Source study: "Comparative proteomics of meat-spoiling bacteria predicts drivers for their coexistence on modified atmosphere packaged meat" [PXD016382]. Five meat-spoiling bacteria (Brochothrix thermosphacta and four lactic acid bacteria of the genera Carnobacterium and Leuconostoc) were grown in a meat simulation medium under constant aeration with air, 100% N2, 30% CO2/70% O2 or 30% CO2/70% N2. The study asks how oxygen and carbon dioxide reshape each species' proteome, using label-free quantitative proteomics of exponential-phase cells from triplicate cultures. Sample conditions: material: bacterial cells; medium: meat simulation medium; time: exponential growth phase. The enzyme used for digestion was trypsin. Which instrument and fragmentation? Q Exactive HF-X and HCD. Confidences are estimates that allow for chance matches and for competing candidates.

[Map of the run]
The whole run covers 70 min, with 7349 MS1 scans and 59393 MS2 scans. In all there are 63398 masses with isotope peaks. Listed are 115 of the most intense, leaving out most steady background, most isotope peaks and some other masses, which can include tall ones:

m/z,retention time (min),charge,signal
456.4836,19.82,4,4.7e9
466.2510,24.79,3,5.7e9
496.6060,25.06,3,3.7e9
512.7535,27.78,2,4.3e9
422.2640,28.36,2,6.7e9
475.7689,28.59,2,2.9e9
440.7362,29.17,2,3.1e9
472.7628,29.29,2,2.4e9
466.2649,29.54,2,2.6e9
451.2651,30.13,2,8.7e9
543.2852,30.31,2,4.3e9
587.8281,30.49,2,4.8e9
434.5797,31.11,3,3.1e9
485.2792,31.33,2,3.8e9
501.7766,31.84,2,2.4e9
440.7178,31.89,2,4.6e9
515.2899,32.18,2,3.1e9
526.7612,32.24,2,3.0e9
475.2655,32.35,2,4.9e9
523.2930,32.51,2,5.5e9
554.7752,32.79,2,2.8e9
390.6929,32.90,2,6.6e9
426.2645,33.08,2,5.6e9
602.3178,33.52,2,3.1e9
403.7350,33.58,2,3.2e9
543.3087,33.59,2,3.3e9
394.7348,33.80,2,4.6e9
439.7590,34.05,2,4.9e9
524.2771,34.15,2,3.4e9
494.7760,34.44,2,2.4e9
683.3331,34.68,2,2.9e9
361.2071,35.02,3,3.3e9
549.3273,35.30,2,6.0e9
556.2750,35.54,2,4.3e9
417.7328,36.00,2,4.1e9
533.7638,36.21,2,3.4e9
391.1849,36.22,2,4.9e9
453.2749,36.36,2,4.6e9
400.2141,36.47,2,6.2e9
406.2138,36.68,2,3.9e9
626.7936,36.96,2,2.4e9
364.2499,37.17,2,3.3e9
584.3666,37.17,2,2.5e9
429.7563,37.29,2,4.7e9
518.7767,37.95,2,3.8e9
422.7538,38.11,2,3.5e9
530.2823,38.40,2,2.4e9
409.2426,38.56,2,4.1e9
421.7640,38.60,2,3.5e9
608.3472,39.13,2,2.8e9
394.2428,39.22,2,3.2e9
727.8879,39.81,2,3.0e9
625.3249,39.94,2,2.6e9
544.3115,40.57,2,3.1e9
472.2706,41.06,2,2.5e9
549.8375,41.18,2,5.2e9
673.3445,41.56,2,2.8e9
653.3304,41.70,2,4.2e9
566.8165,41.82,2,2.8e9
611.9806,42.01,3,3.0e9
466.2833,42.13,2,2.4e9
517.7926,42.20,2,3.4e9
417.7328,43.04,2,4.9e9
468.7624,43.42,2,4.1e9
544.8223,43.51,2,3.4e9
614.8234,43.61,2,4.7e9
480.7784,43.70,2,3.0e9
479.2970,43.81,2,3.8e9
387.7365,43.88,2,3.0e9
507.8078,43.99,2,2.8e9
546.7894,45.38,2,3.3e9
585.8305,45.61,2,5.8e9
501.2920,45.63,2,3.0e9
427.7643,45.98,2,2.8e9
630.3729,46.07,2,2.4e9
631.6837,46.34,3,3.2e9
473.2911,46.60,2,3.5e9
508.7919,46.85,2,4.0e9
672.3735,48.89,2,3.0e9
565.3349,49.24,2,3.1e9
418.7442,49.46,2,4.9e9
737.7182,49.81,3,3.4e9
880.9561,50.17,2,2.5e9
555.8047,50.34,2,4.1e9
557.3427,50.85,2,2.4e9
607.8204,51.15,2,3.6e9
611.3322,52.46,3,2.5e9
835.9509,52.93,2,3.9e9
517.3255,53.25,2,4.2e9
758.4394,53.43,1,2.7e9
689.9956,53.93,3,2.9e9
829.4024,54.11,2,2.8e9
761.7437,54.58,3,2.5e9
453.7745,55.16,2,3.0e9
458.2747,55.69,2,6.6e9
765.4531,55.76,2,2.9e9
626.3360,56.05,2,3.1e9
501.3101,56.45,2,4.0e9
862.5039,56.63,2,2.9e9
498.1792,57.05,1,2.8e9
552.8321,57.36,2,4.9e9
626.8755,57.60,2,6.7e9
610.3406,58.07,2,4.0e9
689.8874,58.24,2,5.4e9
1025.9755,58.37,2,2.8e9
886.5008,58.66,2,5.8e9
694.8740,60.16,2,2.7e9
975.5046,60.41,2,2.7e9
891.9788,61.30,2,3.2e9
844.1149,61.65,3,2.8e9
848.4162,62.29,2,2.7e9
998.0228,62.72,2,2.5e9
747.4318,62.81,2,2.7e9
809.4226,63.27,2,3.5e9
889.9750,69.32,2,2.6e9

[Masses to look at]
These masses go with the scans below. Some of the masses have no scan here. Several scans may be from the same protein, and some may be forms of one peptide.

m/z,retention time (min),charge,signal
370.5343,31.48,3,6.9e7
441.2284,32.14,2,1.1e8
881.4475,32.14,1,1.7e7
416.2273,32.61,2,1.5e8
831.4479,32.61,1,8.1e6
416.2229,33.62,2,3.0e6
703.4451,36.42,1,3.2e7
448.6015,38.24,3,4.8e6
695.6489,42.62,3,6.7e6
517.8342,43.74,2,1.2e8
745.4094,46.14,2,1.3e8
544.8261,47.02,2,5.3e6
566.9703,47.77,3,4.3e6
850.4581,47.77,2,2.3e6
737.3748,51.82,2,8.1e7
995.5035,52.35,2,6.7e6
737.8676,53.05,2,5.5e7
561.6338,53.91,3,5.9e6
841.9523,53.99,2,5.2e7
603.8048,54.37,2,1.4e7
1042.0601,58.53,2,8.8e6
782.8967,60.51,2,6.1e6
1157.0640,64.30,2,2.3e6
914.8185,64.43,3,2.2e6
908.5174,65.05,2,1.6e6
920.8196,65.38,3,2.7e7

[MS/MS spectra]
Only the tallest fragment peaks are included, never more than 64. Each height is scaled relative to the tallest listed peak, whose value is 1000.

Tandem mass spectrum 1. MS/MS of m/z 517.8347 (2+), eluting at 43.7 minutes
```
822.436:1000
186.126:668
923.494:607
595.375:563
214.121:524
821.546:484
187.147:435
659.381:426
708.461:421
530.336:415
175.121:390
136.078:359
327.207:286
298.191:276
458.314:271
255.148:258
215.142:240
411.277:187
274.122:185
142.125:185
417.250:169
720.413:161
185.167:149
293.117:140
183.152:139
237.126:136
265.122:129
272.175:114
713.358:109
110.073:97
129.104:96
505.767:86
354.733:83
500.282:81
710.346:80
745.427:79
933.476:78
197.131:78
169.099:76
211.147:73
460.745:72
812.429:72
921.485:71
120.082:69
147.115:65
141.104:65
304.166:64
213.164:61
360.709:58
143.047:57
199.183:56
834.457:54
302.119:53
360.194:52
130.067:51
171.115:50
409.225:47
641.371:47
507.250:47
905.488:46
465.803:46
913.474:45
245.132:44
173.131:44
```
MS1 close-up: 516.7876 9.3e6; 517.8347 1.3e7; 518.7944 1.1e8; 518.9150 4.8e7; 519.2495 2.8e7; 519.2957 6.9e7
Matches:
* NVLIHGLIR	99%
Peaks accounted for: 186.13: a2+, 595.38: y5+, 214.12: b2+, 821.55: y7+, 708.46: y6+, 175.12: y1+, 327.21: b3+, 298.19: y5++, 458.31: y4+, 411.28: y7++, 110.07: imm(H), 354.73: y6++
Further peaks fit a co-eluting peptide: ITYEIIER/2 at m/z 518.79, with 215.14: b2+, 304.17: y2+, 417.25: y3+, 507.25: b4+, 530.34: y4+, 659.38: y5+, 923.49: y7+

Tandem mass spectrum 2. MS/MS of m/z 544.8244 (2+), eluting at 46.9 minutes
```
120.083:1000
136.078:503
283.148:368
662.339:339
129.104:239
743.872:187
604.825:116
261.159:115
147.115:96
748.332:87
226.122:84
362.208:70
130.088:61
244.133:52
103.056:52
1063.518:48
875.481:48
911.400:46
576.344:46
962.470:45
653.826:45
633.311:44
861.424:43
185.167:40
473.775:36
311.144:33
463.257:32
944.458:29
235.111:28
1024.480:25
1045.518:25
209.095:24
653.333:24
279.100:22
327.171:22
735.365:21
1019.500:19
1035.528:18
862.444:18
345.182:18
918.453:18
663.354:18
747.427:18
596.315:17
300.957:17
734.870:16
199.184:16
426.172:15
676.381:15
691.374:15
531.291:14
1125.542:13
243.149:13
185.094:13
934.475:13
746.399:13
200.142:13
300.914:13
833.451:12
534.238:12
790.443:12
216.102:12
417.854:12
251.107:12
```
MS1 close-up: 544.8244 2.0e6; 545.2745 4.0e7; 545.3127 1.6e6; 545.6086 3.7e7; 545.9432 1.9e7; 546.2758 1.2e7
Matches: unknown

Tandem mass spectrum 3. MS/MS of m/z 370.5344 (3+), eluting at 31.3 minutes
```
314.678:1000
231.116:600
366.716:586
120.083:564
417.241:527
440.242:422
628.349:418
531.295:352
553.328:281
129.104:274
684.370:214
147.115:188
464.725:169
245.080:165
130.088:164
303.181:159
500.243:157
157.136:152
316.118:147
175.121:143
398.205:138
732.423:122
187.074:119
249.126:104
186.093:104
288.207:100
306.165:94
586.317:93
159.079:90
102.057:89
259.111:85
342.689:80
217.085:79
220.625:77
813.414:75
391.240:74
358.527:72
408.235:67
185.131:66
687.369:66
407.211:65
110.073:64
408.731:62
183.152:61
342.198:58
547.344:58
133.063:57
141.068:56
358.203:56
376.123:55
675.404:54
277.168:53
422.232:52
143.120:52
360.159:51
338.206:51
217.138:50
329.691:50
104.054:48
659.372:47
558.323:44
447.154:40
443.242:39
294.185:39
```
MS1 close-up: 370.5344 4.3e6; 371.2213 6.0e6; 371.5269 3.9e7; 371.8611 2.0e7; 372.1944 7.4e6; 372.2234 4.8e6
Matches:
* EFTGQRPFK	99%
Peaks accounted for: 366.72: y6++, 120.08: imm(F), 417.24: y7++, 129.10: y1-H2O+, 147.12: y1+, 130.09: y1-NH3+, 732.42: y6+, 249.13: a2+, 102.06: a1+, 259.11: b2-H2O+, 391.24: y3+, 408.24: y7-H2O++, 408.73: y7-NH3++, 547.34: y4+, 358.20: y6-NH3++, 675.40: y5+, 360.16: b3-H2O+, 338.21: y5++, 329.69: y5-NH3++, 443.24: internal TGQR, 294.19: y2+
Further peaks fit a co-eluting peptide: LADEMIHQR/3 at m/z 371.53, with 175.12: y1+, 185.13: b2+, 303.18: y2+, 440.24: y3+, 553.33: y4+, 684.37: y5+, 813.41: y6+

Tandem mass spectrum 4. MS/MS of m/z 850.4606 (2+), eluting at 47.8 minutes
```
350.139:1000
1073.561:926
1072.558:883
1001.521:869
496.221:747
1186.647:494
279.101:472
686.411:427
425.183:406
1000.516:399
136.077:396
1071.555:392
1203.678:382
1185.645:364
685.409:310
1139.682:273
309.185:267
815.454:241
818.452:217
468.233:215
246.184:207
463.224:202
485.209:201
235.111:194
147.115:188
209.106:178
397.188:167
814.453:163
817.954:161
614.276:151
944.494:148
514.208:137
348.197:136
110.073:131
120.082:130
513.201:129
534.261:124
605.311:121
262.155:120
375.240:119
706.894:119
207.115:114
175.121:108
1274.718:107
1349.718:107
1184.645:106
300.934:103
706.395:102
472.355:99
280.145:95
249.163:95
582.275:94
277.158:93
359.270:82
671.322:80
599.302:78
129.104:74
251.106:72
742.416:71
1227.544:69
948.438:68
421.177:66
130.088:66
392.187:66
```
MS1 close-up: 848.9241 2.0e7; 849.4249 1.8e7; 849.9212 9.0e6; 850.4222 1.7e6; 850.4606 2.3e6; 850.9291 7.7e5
Matches:
* SEAHAPM[Oxidation]STAIDLLVK isolated at M+1	75%
Peaks accounted for: 496.22: b5+, 1186.65: y11-NH3+, 425.18: b4+, 1203.68: y11+, 1139.68: y11-CH4SO+, 818.45: p-CH4SO++ isotope, 246.18: y2+, 147.12: y1+, 397.19: a4+, 817.95: p-CH4SO++, 614.28: b12++, 110.07: imm(H), 706.89: y13++ isotope, 1274.72: y12+, 706.40: y13++, 472.36: y4+, 280.15: internal AHA, 359.27: y3+, 129.10: y1-H2O+, 1227.54: b12+, 130.09: y1-NH3+

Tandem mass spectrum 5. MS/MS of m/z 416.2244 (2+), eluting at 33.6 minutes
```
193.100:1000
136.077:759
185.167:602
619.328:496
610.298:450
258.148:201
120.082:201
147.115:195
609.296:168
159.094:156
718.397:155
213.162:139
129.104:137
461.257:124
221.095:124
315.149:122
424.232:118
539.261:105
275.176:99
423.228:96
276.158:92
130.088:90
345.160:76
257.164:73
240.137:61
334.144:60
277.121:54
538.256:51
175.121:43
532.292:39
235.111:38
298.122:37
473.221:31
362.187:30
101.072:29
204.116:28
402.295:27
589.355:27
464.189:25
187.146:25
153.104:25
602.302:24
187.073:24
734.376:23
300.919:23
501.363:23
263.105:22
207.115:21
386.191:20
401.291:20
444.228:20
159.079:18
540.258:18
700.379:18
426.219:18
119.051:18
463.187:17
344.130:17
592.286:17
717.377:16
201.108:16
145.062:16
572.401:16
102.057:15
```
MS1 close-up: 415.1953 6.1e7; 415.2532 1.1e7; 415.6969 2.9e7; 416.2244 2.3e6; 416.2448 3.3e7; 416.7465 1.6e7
Matches:
* PMDVIEK	50%
Peaks accounted for: 258.15: y2-H2O+, 147.12: y1+, 129.10: y1-H2O+, 276.16: y2+, 130.09: y1-NH3+, 734.38: y6+, 344.13: b3+, 201.11: a2+, 102.06: imm(E)

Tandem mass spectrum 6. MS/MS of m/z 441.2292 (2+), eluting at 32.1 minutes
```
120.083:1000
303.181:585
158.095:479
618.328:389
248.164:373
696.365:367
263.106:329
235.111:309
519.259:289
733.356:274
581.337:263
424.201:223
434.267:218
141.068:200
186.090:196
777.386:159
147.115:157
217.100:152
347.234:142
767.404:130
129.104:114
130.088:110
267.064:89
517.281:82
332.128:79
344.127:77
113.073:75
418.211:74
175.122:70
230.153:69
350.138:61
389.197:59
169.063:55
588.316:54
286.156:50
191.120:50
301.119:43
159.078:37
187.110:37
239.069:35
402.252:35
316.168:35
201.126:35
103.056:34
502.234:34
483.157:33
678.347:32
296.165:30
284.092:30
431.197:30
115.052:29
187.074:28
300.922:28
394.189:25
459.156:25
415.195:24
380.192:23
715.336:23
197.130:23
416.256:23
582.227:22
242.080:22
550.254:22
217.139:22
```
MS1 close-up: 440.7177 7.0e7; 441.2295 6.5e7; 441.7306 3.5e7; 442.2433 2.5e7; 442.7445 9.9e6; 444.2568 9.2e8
Matches:
* NADFSVTK	99%
Peaks accounted for: 120.08: imm(F), 158.10: a2+, 248.16: y2+, 696.37: y6+, 235.11: internal FS, 581.34: y5+, 434.27: y4+, 186.09: b2+, 147.12: y1+, 217.10: internal FS-H2O, 347.23: y3+, 767.40: y7+, 129.10: y1-H2O+, 130.09: y1-NH3+, 332.13: internal DFS-H2O, 230.15: y2-H2O+, 350.14: internal DFS, 169.06: b2-NH3+, 301.12: b3+, 159.08: internal AD-CO, 187.11: internal SV, 201.13: internal VT, 284.09: b3-NH3+, 187.07: internal AD, 416.26: y4-H2O+
Further peaks fit a co-eluting peptide: FDVTDQR/2 at m/z 440.72, with 175.12: y1+, 263.11: b2+, 303.18: y2+, 418.21: y3+, 519.26: y4+, 618.33: y5+, 733.36: y6+

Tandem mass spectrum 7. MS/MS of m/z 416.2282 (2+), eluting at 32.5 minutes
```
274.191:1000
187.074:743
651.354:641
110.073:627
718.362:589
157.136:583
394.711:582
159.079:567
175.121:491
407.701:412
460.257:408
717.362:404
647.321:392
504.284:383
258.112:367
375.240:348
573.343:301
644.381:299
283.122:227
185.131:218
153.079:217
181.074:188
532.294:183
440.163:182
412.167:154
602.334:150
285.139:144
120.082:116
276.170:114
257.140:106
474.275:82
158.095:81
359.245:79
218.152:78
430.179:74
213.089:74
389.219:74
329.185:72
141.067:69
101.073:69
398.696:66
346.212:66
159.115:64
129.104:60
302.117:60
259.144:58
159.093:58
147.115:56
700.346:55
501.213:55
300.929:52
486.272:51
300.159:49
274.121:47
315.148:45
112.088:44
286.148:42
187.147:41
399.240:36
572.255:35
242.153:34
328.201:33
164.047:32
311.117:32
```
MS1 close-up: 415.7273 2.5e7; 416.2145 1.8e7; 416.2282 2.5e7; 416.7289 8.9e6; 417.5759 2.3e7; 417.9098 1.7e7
Matches:
* LADWQAK	99%
Peaks accounted for: 718.36: y6+, 157.14: a2+, 647.32: y5+, 185.13: b2+, 532.29: y4+, 218.15: y2+, 430.18: internal DWQ, 329.19: y3-NH3+, 101.07: imm(Q), 346.21: y3+, 129.10: y1-H2O+, 159.09: imm(W), 147.12: y1+, 700.35: y6-H2O+, 501.21: internal ADWQ, 300.16: b3+, 328.20: y3-H2O+

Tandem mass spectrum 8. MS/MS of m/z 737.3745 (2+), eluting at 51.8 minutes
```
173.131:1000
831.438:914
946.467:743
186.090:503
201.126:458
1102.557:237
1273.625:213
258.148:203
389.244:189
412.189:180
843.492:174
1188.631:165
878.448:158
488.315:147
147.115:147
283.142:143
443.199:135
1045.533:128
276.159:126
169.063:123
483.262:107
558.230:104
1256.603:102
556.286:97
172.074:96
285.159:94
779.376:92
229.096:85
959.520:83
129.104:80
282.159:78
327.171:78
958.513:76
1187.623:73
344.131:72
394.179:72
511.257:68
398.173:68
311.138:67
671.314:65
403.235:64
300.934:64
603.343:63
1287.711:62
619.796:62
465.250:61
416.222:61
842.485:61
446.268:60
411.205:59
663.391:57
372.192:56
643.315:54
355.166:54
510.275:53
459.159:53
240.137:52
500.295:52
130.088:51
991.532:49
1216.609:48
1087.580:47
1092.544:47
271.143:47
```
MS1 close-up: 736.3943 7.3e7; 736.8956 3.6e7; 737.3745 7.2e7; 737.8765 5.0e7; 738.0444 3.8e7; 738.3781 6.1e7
Matches:
* SLGNGVDPMDVIEK	99%
Peaks accounted for: 173.13: a2+, 831.44: y7+, 946.47: y8+, 201.13: b2+, 1102.56: y10+, 1273.63: y12+, 258.15: b3+, 389.24: y3+, 412.19: b5-NH3+, 488.32: y4+, 147.12: y1+, 443.20: internal VDPM, 1045.53: y9+, 276.16: y2+, 1256.60: y12-NH3+, 556.29: internal PMDVI, 172.07: internal GN, 285.16: internal LGN, 229.10: internal GNG, 129.10: y1-H2O+, 344.13: internal DPM, 511.26: b6-NH3+, 603.34: y5+, 416.22: y7++, 411.21: b5-H2O+, 372.19: b4+, 643.32: b7+, 355.17: b4-NH3+, 510.28: b6-H2O+, 459.16: internal DPMD, 240.14: b3-H2O+, 130.09: y1-NH3+, 1216.61: y11+, 271.14: internal NGV

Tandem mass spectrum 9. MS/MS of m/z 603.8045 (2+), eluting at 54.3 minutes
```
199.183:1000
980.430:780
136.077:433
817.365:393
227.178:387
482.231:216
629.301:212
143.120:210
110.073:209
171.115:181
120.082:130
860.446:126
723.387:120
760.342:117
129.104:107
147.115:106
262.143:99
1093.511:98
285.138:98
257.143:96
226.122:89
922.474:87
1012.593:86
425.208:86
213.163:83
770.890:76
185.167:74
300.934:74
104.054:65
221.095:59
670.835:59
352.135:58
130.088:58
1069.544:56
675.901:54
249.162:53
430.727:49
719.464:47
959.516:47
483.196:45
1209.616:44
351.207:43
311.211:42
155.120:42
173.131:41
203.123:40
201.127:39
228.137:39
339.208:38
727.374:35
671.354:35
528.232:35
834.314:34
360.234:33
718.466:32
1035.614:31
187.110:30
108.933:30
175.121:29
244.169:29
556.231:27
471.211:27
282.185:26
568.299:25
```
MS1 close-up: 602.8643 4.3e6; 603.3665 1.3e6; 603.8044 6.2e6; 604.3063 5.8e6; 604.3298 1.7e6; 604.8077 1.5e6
Matches:
* LLYGMFGYDK	99%
Peaks accounted for: 199.18: a2+, 980.43: y8+, 136.08: imm(Y), 817.37: y7+, 227.18: b2+, 482.23: y4+, 629.30: y5+, 120.08: imm(F), 760.34: y6+, 129.10: y1-H2O+, 147.12: y1+, 262.14: y2+, 1093.51: y9+, 425.21: y3+, 104.05: imm(M), 221.10: internal YG, 352.14: internal YGM, 130.09: y1-NH3+, 483.20: internal FGYD

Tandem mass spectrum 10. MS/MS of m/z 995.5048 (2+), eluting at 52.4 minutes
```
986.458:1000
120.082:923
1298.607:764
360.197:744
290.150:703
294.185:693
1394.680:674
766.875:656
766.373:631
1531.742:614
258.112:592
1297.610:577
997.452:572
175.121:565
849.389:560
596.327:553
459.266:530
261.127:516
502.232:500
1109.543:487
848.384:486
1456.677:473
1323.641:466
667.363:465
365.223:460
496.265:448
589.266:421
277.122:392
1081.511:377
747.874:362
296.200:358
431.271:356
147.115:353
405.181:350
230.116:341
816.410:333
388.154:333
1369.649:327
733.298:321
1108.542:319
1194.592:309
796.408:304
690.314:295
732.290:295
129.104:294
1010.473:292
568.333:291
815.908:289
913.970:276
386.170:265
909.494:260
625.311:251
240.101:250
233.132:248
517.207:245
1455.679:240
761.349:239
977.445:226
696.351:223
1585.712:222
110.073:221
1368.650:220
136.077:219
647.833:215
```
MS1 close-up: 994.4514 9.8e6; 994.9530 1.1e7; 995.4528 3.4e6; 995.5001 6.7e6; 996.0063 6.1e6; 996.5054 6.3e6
Matches:
* YPVVHAELANEAAEMAFK	99%
Peaks accounted for: 120.08: imm(F), 360.20: b3+, 294.19: y2+, 1394.68: y13+, 766.88: y14++ isotope, 766.37: y14++, 1531.74: y14+, 596.33: b5+, 459.27: b4+, 261.13: b2+, 1323.64: y12+, 667.36: b6+, 365.22: y3+, 496.27: y4+, 1081.51: y10+, 747.87: b14++, 296.20: internal PVV, 431.27: a4+, 147.12: y1+, 816.41: y15++ isotope, 1194.59: y11+, 796.41: b7+, 129.10: y1-H2O+, 1010.47: y9+, 568.33: a5+, 815.91: y15++, 913.97: y17++, 386.17: internal ANEA, 909.49: b8+, 625.31: y5+, 233.13: a2+, 696.35: y6+, 110.07: imm(H), 136.08: imm(Y), 647.83: b12++
Further peaks fit a co-eluting peptide: QEFESAGMIFSATSPDDR/2 at m/z 994.45, with 175.12: y1+, 258.11: b2+, 290.15: y2+, 405.18: b3+, 502.23: y4+, 589.27: y5+, 690.31: y6+, 761.35: y7+, 848.38: y8+, 1108.54: y10+

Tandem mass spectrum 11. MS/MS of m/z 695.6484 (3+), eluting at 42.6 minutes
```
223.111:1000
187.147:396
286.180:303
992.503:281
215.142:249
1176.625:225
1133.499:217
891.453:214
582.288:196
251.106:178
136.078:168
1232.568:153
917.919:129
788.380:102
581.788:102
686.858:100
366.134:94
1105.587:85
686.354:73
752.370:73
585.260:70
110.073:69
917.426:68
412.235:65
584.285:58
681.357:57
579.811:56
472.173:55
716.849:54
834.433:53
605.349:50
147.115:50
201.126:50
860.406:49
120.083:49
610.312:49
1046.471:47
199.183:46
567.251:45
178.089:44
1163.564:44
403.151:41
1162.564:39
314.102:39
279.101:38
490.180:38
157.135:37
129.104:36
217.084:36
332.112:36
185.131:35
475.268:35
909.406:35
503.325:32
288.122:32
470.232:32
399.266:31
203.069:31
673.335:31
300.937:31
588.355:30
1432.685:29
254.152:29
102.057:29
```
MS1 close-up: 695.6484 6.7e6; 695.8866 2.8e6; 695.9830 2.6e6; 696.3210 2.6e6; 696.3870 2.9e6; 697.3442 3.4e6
Matches:
* SYDSEASIVSEEGFGDHQK	99%
Peaks accounted for: 223.11: a2+, 1133.50: y10+, 251.11: b2+, 136.08: imm(Y), 1232.57: y11+, 917.92: y17++, 788.38: y7+, 366.13: b3+, 752.37: y14++, 110.07: imm(H), 917.43: y8+, 412.24: y3+, 584.29: y5+, 716.85: y13++, 147.12: y1+, 201.13: internal SI, 860.41: y16++, 120.08: imm(F), 1046.47: y9+, 567.25: y10++, 403.15: internal DSEA, 314.10: internal DSE-H2O, 279.10: internal YD, 129.10: y1-H2O+, 217.08: internal SE, 332.11: internal DSE, 909.41: y17-NH3++, 288.12: internal SEA, 203.07: internal DS, 673.34: y12++, 1432.69: y13+, 102.06: imm(E)
Further peaks fit a co-eluting peptide: TIALTGSEDATLAK/2 at m/z 695.89, with 215.14: b2+, 286.18: b3+, 399.27: b4+, 503.33: y5+, 834.43: y8+, 891.45: y9+, 992.50: y10+, 1105.59: y11+, 1176.63: y12+

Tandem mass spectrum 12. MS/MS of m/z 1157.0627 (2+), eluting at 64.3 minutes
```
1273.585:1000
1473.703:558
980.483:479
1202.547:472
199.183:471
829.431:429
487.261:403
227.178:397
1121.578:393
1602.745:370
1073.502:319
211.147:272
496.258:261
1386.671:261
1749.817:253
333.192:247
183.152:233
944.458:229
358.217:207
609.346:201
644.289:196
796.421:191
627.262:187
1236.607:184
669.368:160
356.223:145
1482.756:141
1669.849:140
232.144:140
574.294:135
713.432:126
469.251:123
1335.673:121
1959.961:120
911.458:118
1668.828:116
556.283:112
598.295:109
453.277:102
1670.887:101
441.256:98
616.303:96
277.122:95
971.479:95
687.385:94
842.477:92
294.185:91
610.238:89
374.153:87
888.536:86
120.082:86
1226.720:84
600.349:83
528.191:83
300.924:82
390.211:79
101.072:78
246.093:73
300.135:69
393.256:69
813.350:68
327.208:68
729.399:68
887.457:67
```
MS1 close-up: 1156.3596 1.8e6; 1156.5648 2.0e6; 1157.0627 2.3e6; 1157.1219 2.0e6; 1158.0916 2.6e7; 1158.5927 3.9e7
Matches:
* NMQGNVWFVDPIDGTMNFVK isolated at M+1	90%
Peaks accounted for: 1121.58: y10+, 644.29: b6+, 796.42: y7+, 627.26: b6-NH3+, 1236.61: y11+, 1482.76: y13+, 1335.67: y12+, 1668.83: y14+, 374.15: b3+, 120.08: imm(F), 528.19: b5-NH3+, 101.07: imm(Q), 246.09: b2+, 393.26: y3+, 813.35: b7-NH3+

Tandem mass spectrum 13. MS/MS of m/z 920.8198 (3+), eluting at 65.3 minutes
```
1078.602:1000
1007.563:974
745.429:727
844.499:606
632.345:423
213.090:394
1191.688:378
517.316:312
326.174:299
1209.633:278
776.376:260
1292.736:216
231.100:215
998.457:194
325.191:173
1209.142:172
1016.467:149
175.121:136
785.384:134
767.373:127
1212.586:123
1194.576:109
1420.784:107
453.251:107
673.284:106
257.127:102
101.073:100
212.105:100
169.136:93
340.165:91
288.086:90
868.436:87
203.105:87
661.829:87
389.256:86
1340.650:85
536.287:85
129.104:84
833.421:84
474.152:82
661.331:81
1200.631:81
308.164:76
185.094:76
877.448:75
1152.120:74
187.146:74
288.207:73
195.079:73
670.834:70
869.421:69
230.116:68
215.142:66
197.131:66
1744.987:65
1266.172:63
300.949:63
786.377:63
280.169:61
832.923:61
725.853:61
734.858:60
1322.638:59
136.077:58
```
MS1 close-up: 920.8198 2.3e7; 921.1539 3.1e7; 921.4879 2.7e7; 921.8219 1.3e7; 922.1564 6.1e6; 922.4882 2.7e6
Matches:
* ETLN[Deamidated]GDADKAPVQQTLAYVLDQTLR	70%
Peaks accounted for: 1078.60: y9+, 1007.56: y8+, 745.43: y6+, 844.50: y7+, 632.35: y5+, 213.09: b2-H2O+, 1191.69: y10+, 517.32: y4+, 326.17: b3-H2O+, 776.38: b15-H2O++, 1292.74: y11+, 231.10: b2+, 998.46: b10-H2O+, 325.19: internal PVQ, 1209.14: y22++, 1016.47: b10+, 175.12: y1+, 785.38: b15++, 1212.59: b12+, 1194.58: b12-H2O+, 1420.78: y12+, 453.25: internal PVQQ, 257.13: internal QQ, 101.07: imm(Q), 212.11: internal QT-H2O, 169.14: internal PV-CO, 288.09: internal N[Deamidated]GD, 868.44: b17-H2O++, 203.11: a2+, 661.83: b13-H2O++, 389.26: y3+, 1340.65: b13+, 833.42: b16-H2O++ isotope, 1200.63: y22-NH3++, 308.16: y5-NH3++, 877.45: b17++, 187.15: internal TL-CO, 288.21: y2+, 670.83: b13++, 230.12: internal QT, 215.14: internal TL, 197.13: internal PV, 1744.99: y15+, 832.92: b16-H2O++, 725.85: b14-H2O++, 734.86: b14++, 1322.64: b13-H2O+, 136.08: imm(Y)

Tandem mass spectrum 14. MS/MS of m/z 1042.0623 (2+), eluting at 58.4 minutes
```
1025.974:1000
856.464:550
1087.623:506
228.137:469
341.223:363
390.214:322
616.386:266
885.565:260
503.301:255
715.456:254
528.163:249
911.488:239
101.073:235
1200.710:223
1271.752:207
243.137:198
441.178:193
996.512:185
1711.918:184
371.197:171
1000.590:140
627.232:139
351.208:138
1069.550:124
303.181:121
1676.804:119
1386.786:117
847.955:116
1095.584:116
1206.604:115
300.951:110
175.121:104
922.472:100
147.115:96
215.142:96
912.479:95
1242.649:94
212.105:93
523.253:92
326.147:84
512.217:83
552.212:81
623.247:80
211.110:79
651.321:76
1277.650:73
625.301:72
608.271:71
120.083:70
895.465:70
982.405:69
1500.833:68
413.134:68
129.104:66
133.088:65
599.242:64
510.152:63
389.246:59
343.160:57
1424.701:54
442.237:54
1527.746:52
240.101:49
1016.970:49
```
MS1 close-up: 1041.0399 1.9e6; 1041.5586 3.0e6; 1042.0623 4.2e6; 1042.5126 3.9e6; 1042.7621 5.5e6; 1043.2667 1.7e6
Matches:
* LEQPNNDALSDGIVLLSGAR isolated at M+1	99%
Peaks accounted for: 856.46: y17++, 1087.62: y11+, 390.21: y4+, 616.39: y6+, 885.57: y9+, 503.30: y5+, 715.46: y7+, 911.49: y18-H2O++, 101.07: imm(Q), 1200.71: y12+, 1271.75: y13+, 243.14: b2+, 441.18: internal PNND, 1711.92: y17+, 371.20: b3+, 1000.59: y10+, 303.18: y3+, 1386.79: y14+, 847.96: y17-NH3++, 175.12: y1+, 215.14: a2+, 212.11: internal PN, 512.22: internal PNNDA, 625.30: internal PNNDAL, 1500.83: y15+

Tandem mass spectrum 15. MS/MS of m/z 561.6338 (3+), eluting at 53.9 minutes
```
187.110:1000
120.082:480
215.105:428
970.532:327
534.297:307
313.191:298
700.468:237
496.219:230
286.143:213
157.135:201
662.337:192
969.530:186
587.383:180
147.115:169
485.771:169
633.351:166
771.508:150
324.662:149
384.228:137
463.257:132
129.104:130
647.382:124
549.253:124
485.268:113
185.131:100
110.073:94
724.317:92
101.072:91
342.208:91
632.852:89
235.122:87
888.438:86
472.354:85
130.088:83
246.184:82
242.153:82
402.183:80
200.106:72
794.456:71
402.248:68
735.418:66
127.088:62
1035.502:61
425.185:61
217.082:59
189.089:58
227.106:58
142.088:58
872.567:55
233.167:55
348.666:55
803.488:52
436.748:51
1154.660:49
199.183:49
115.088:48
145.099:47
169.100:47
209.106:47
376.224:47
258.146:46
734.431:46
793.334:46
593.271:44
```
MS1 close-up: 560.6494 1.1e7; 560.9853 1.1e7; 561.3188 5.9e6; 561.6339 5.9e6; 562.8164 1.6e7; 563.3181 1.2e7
Matches:
* SEAHAPMSTAIDLLVK	90%
Peaks accounted for: 700.47: y6+, 496.22: b5+, 587.38: y5+, 147.12: y1+, 771.51: y7+, 129.10: y1-H2O+, 110.07: imm(H), 724.32: b7+, 472.35: y4+, 130.09: y1-NH3+, 246.18: y2+, 425.19: b4+, 217.08: b2+, 189.09: a2+, 793.33: b8-H2O+, 593.27: b6+

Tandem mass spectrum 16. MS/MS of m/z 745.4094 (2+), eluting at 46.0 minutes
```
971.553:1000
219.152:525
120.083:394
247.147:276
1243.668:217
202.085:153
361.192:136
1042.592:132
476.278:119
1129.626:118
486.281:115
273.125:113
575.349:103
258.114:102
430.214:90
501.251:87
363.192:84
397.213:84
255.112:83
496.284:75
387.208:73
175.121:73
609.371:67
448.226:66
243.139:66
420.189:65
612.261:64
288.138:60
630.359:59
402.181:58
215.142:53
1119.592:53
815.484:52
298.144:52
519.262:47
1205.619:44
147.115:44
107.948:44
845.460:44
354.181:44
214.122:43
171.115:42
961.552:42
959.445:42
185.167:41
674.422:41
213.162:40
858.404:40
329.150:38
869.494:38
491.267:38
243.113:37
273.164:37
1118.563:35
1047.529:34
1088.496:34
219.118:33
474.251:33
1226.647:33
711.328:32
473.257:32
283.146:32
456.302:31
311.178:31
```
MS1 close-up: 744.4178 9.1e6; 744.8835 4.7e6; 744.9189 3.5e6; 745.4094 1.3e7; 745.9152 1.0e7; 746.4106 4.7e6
Matches:
* FVNSAPEAVVLSEK	99%
Peaks accounted for: 971.55: y9+, 219.15: a2+, 120.08: imm(F), 247.15: b2+, 1243.67: y12+, 202.09: internal NS, 361.19: b3+, 1042.59: y10+, 476.28: y4+, 1129.63: y11+, 486.28: y9++, 273.13: internal NSA, 575.35: y5+, 430.21: b4-H2O+, 501.25: b5-H2O+, 363.19: y3+, 397.21: internal PEAV, 255.11: internal NSA-H2O, 496.28: internal PEAVV, 609.37: internal PEAVVL, 448.23: b4+, 298.14: internal APE, 519.26: b5+, 147.12: y1+, 214.12: internal VN, 171.12: internal AV, 185.17: internal VL-CO, 674.42: y6+, 213.16: internal VL, 491.27: a5+, 1226.65: y12-NH3+

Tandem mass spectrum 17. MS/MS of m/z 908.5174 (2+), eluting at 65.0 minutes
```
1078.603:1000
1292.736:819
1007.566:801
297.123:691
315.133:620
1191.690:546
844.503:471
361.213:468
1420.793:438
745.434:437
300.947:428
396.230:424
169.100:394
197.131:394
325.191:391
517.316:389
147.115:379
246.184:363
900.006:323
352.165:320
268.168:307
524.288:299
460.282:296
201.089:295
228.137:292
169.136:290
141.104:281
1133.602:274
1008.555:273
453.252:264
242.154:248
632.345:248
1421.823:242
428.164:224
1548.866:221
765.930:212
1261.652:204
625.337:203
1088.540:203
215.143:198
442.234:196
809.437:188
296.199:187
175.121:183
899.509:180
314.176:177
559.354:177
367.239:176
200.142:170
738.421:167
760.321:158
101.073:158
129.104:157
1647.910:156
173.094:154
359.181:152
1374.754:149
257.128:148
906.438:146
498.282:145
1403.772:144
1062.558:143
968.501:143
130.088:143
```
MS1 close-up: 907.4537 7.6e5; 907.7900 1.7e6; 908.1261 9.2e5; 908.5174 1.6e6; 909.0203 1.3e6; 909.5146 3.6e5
Matches:
* APVQQTLAYVLDQTLR	99%
Peaks accounted for: 1078.60: y9+, 1292.74: y11+, 1007.57: y8+, 1191.69: y10+, 844.50: y7+, 1420.79: y12+, 745.43: y6+, 396.23: b4+, 169.10: b2+, 197.13: internal PV, 325.19: internal PVQ, 517.32: y4+, 900.01: p-NH3++, 268.17: b3+, 524.29: b5+, 228.14: internal VQ, 169.14: internal PV-CO, 141.10: a2+, 453.25: internal PVQQ, 632.35: y5+, 1548.87: y13+, 765.93: y13-H2O++, 625.34: b6+, 215.14: internal TL, 175.12: y1+, 899.51: p-H2O++, 200.14: internal VQ-CO, 738.42: b7+, 101.07: imm(Q), 1647.91: y14+, 257.13: internal QQ, 1403.77: y12-NH3+

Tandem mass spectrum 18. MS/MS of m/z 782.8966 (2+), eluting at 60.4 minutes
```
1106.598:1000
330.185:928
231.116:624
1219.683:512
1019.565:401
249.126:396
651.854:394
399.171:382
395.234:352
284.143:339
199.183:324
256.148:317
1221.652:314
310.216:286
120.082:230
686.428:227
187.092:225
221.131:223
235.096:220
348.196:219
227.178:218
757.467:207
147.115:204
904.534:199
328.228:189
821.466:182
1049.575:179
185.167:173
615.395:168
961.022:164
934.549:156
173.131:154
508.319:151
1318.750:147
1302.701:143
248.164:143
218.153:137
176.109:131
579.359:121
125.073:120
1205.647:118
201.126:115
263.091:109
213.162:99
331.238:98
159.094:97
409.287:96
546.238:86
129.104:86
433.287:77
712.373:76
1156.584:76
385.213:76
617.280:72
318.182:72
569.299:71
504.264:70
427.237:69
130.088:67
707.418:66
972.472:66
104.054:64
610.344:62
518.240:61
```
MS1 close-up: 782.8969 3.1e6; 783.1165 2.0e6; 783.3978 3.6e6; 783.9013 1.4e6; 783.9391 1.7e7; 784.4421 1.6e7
Matches:
* MMPWDFAAGQVLAK	99%
Peaks accounted for: 1019.57: y10+, 651.85: y12++, 399.17: internal PWD, 120.08: imm(F), 686.43: y7+, 235.10: a2+, 757.47: y8+, 147.12: y1+, 904.53: y9+, 615.40: y6+, 1302.70: y12+, 218.15: y2+, 1205.65: y11+, 201.13: y2-NH3+, 263.09: b2+, 331.24: y3+, 159.09: imm(W), 546.24: internal PWDF, 129.10: y1-H2O+, 617.28: internal PWDFA, 130.09: y1-NH3+, 104.05: imm(M)
Further peaks fit a co-eluting peptide: LITVPTVSTTIPHDVLGVWGGGK/3 at m/z 783.11, with 227.18: b2+, 318.18: y4+, 328.23: b3+, 504.26: y5+, 1221.65: y12+

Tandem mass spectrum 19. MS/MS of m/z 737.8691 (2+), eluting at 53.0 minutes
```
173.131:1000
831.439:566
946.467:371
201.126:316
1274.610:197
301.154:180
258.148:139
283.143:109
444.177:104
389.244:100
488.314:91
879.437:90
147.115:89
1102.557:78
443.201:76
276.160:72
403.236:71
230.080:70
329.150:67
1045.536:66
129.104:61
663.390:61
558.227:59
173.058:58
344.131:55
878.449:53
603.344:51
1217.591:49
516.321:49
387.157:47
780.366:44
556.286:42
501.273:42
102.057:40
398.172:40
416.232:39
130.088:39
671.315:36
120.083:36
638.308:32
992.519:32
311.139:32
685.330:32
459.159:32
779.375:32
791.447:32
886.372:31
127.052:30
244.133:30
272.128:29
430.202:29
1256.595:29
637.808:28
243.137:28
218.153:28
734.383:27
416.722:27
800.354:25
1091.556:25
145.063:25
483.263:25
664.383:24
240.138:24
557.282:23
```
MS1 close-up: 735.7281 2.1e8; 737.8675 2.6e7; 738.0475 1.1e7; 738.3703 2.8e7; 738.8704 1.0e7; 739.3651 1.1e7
Relative to scan 8, this peptide measures about 0.99 Da heavier. Recurring here: scan 8's y2+, y3+, y4+, y5+, y7+, y8+, y9+ and y10+. Shifted by that mass: that scan's y11+ to 1217.59, y12+ to 1274.61.
Matches:
* SLGN[Deamidated]GVDPMDVIEK	99%
Peaks accounted for: 173.13: a2+, 831.44: y7+, 946.47: y8+, 201.13: b2+, 1274.61: y12+, 258.15: b3+, 389.24: y3+, 488.31: y4+, 147.12: y1+, 1102.56: y10+, 443.20: internal VDPM, 276.16: y2+, 230.08: internal GN[Deamidated]G, 329.15: internal GN[Deamidated]GV, 1045.54: y9+, 129.10: y1-H2O+, 173.06: internal GN[Deamidated], 344.13: internal DPM, 603.34: y5+, 1217.59: y11+, 387.16: internal N[Deamidated]GVD, 556.29: internal PMDVI, 102.06: imm(E), 130.09: y1-NH3+, 638.31: y12++ isotope, 685.33: internal PMDVIE, 459.16: internal DPMD, 272.13: internal N[Deamidated]GV, 430.20: b5+, 1256.60: y12-H2O+, 637.81: y12++, 243.14: internal IE, 734.38: y6+, 145.06: internal GN[Deamidated]-CO, 240.14: b3-H2O+

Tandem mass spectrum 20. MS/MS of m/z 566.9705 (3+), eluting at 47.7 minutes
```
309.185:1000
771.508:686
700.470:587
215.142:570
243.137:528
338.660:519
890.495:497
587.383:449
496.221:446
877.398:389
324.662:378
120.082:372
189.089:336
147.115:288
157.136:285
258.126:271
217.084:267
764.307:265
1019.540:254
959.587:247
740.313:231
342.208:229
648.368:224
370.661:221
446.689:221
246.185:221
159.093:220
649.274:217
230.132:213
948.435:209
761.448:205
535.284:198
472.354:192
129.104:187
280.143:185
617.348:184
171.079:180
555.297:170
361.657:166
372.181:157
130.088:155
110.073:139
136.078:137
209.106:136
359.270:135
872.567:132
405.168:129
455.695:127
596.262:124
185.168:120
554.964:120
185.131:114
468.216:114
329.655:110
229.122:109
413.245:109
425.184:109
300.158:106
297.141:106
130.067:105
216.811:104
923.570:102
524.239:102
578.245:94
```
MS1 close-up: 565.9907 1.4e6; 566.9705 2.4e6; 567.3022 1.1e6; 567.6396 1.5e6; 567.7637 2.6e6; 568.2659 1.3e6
Against scan 15, the neutral mass is about 16.01 Da heavier. Recurring here: scan 15's b4+, b5+, y1+, y2+, y4+, y5+, y6+ and y7+. Moved by the same mass: that scan's b7+ to 740.31.
Matches:
* SEAHAPM[Oxidation]STAIDLLVK	99%
Peaks accounted for: 771.51: y7+, 700.47: y6+, 587.38: y5+, 496.22: b5+, 189.09: a2+, 147.12: y1+, 217.08: b2+, 959.59: y9+, 740.31: b7+, 342.21: internal IDL, 370.66: b7++, 246.19: y2+, 472.35: y4+, 129.10: y1-H2O+, 280.14: internal AHA, 361.66: b7-H2O++, 130.09: y1-NH3+, 110.07: imm(H), 359.27: y3+, 405.17: b8-H2O++, 455.70: b9-H2O++, 413.25: internal AIDL, 425.18: b4+, 300.16: internal AID, 297.14: b6++
Further peaks fit a co-eluting peptide: IEELLDTTAK/2 at m/z 566.81, with 243.14: b2+, 372.18: b3+, 648.37: y6+, 761.45: y7+, 890.50: y8+, 1019.54: y9+

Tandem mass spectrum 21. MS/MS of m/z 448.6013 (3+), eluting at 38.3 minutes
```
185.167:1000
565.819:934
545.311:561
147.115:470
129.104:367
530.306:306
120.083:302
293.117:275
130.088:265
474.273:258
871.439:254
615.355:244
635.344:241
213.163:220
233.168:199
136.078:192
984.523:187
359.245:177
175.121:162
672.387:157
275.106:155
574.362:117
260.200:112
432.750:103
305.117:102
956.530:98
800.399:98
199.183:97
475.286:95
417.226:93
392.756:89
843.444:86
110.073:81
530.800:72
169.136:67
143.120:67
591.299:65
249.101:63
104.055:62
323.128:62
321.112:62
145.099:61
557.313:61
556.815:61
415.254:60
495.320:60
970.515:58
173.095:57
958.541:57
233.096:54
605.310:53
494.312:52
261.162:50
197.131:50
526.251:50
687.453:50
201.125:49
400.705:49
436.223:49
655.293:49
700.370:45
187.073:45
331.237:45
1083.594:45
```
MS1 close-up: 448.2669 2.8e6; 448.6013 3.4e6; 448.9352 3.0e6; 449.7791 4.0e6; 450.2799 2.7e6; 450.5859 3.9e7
Matches:
* LVATEDRLNALK isolated at M+1	99%
Peaks accounted for: 185.17: a2+, 565.82: y10++, 147.12: y1+, 129.10: y1-H2O+, 530.31: y9++, 130.09: y1-NH3+, 615.36: y11++, 213.16: b2+, 260.20: y2+, 557.31: y10-H2O++ isotope, 556.82: y10-H2O++, 415.25: y7++, 958.54: y8+, 331.24: y3+, 1083.59: b10+

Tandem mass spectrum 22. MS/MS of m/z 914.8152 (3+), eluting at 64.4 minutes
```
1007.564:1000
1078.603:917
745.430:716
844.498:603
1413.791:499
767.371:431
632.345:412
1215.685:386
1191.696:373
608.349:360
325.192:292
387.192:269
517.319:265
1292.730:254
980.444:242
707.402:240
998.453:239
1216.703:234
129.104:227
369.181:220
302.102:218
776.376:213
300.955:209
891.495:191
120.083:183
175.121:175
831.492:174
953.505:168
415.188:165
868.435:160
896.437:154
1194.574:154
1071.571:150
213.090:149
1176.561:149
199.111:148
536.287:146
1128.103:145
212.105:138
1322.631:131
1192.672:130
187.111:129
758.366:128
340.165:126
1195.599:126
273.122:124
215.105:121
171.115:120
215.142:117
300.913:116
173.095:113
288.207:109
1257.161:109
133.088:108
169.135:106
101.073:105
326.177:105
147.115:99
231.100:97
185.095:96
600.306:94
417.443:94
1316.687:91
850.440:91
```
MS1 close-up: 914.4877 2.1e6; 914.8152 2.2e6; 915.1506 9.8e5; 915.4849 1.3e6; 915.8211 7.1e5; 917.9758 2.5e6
Compared with scan 17, the neutral mass is about 926.40 Da heavier. The peaks in common include scan 17's y4+, y5+, y6+, y7+, y8+, y9+, y10+ and y11+. Shifted by that mass: that scan's b3+ to 1194.57 (b12+ here), b4+ to 1322.63 (b13+ here).
Matches:
* ETLN[Ammonia-loss]GDADKAPVQQTLAYVLDQTLR	65%
Peaks accounted for: 1007.56: y8+, 1078.60: y9+, 745.43: y6+, 844.50: y7+, 767.37: b15-H2O++, 632.35: y5+, 1191.70: y10+, 325.19: internal PVQ, 517.32: y4+, 1292.73: y11+, 980.44: b10-H2O+, 998.45: b10+, 369.18: internal TLN[Ammonia-loss]G, 302.10: internal DAD, 776.38: b15++, 175.12: y1+, 868.44: b17++, 1194.57: b12+, 213.09: b2-H2O+, 1176.56: b12-H2O+, 1322.63: b13+, 215.14: internal TL, 288.21: y2+, 101.07: imm(Q), 326.18: b3-H2O+, 231.10: b2+

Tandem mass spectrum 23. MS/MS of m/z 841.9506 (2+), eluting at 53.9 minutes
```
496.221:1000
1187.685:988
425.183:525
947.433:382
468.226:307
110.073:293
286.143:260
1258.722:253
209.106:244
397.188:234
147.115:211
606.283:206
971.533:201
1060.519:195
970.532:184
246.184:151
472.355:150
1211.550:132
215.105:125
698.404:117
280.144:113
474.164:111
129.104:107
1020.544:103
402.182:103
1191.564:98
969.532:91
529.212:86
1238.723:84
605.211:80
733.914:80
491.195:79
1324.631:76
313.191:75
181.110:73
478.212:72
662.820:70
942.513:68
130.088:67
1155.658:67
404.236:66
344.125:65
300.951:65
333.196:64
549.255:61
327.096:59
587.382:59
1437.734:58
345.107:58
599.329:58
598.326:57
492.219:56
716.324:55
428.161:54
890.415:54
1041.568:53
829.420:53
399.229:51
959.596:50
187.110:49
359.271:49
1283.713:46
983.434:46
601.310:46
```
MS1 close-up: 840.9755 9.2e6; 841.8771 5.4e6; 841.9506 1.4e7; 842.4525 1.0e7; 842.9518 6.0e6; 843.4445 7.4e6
The same neutral mass as scan 15, in a different charge state and at about the same time. Shared peaks include scan 15's b4+, b5+, y1+, y2+, y4+ and y5+.
Matches:
* SEAHAPMSTAIDLLVK	99%
Peaks accounted for: 496.22: b5+, 1187.69: y11+, 425.18: b4+, 468.23: a5+, 110.07: imm(H), 1258.72: y12+, 209.11: internal AH, 397.19: a4+, 147.12: y1+, 606.28: b12++, 246.18: y2+, 472.36: y4+, 1211.55: b12+, 280.14: internal AHA, 129.10: y1-H2O+, 733.91: y14++, 1324.63: b13+, 181.11: internal AH-CO, 478.21: b5-H2O+, 662.82: b13++, 130.09: y1-NH3+, 587.38: y5+, 1437.73: b14+, 492.22: b10++, 959.60: y9+, 359.27: y3+, 983.43: b10+, 601.31: internal PMSTAI
Further peaks fit a co-eluting peptide: DVALQALPHLMTTAAK/2 at m/z 840.48, with 215.11: b2+, 286.14: b3+, 399.23: b4+, 598.33: b6+, 969.53: y9+

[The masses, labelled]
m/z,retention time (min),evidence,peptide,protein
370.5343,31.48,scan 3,EFTGQRPFK,valS
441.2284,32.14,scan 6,NADFSVTK,valS
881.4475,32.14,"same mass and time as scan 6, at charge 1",NADFSVTK,valS
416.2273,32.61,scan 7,LADWQAK,valS
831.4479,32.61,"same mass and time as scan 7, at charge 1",LADWQAK,valS
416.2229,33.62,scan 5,PMDVIEK (uncertain),"valS, if the peptide is right"
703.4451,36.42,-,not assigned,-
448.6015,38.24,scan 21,LVATEDRLNALK isolated at M+1,valS
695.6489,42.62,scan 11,SYDSEASIVSEEGFGDHQK,Inositol monophosphatase family protein (A0A9Q3SXS6)
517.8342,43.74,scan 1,NVLIHGLIR,valS
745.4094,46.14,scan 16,FVNSAPEAVVLSEK,valS
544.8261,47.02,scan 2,not assigned,-
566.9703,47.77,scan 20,SEAHAPM[Oxidation]STAIDLLVK,valS
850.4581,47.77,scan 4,SEAHAPM[Oxidation]STAIDLLVK isolated at M+1 (uncertain),"valS, if the peptide is right"
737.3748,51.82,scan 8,SLGNGVDPMDVIEK,valS
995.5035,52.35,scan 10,YPVVHAELANEAAEMAFK,valS
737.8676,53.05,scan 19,SLGN[Deamidated]GVDPMDVIEK,valS
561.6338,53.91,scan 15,SEAHAPMSTAIDLLVK,valS
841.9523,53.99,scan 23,SEAHAPMSTAIDLLVK,valS
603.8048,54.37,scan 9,LLYGMFGYDK,Inositol monophosphatase family protein (A0A9Q3SXS6)
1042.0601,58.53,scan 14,LEQPNNDALSDGIVLLSGAR isolated at M+1,Inositol monophosphatase family protein (A0A9Q3SXS6)
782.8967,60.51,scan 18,MMPWDFAAGQVLAK,Inositol monophosphatase family protein (A0A9Q3SXS6)
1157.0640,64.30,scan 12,NMQGNVWFVDPIDGTMNFVK isolated at M+1,Inositol monophosphatase family protein (A0A9Q3SXS6)
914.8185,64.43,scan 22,ETLN[Ammonia-loss]GDADKAPVQQTLAYVLDQTLR (uncertain),"valS, if the peptide is right"
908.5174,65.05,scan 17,APVQQTLAYVLDQTLR,valS
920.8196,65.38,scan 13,ETLN[Deamidated]GDADKAPVQQTLAYVLDQTLR (uncertain),"valS, if the peptide is right"

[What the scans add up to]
- Scans 1, 3, 6, 7, 8, 10, 15, 16, 17, 19, 20, 21 and 23: 10 peptides of Valine--tRNA ligase (valS, A0ABP2B5J3). These scans cover residues 513-530, 540-553, 676-691, 715-740, 754-769, 857-870 and 873-891 of its 894 residues. Scans 4, 5, 13 and 22 may belong here too.
- Scans 9, 11, 12, 14 and 18: 5 peptides of Inositol monophosphatase family protein (C122C_0300, A0A9Q3SXS6). These scans cover residues 63-101, 147-176 and 209-222 of its 261 residues.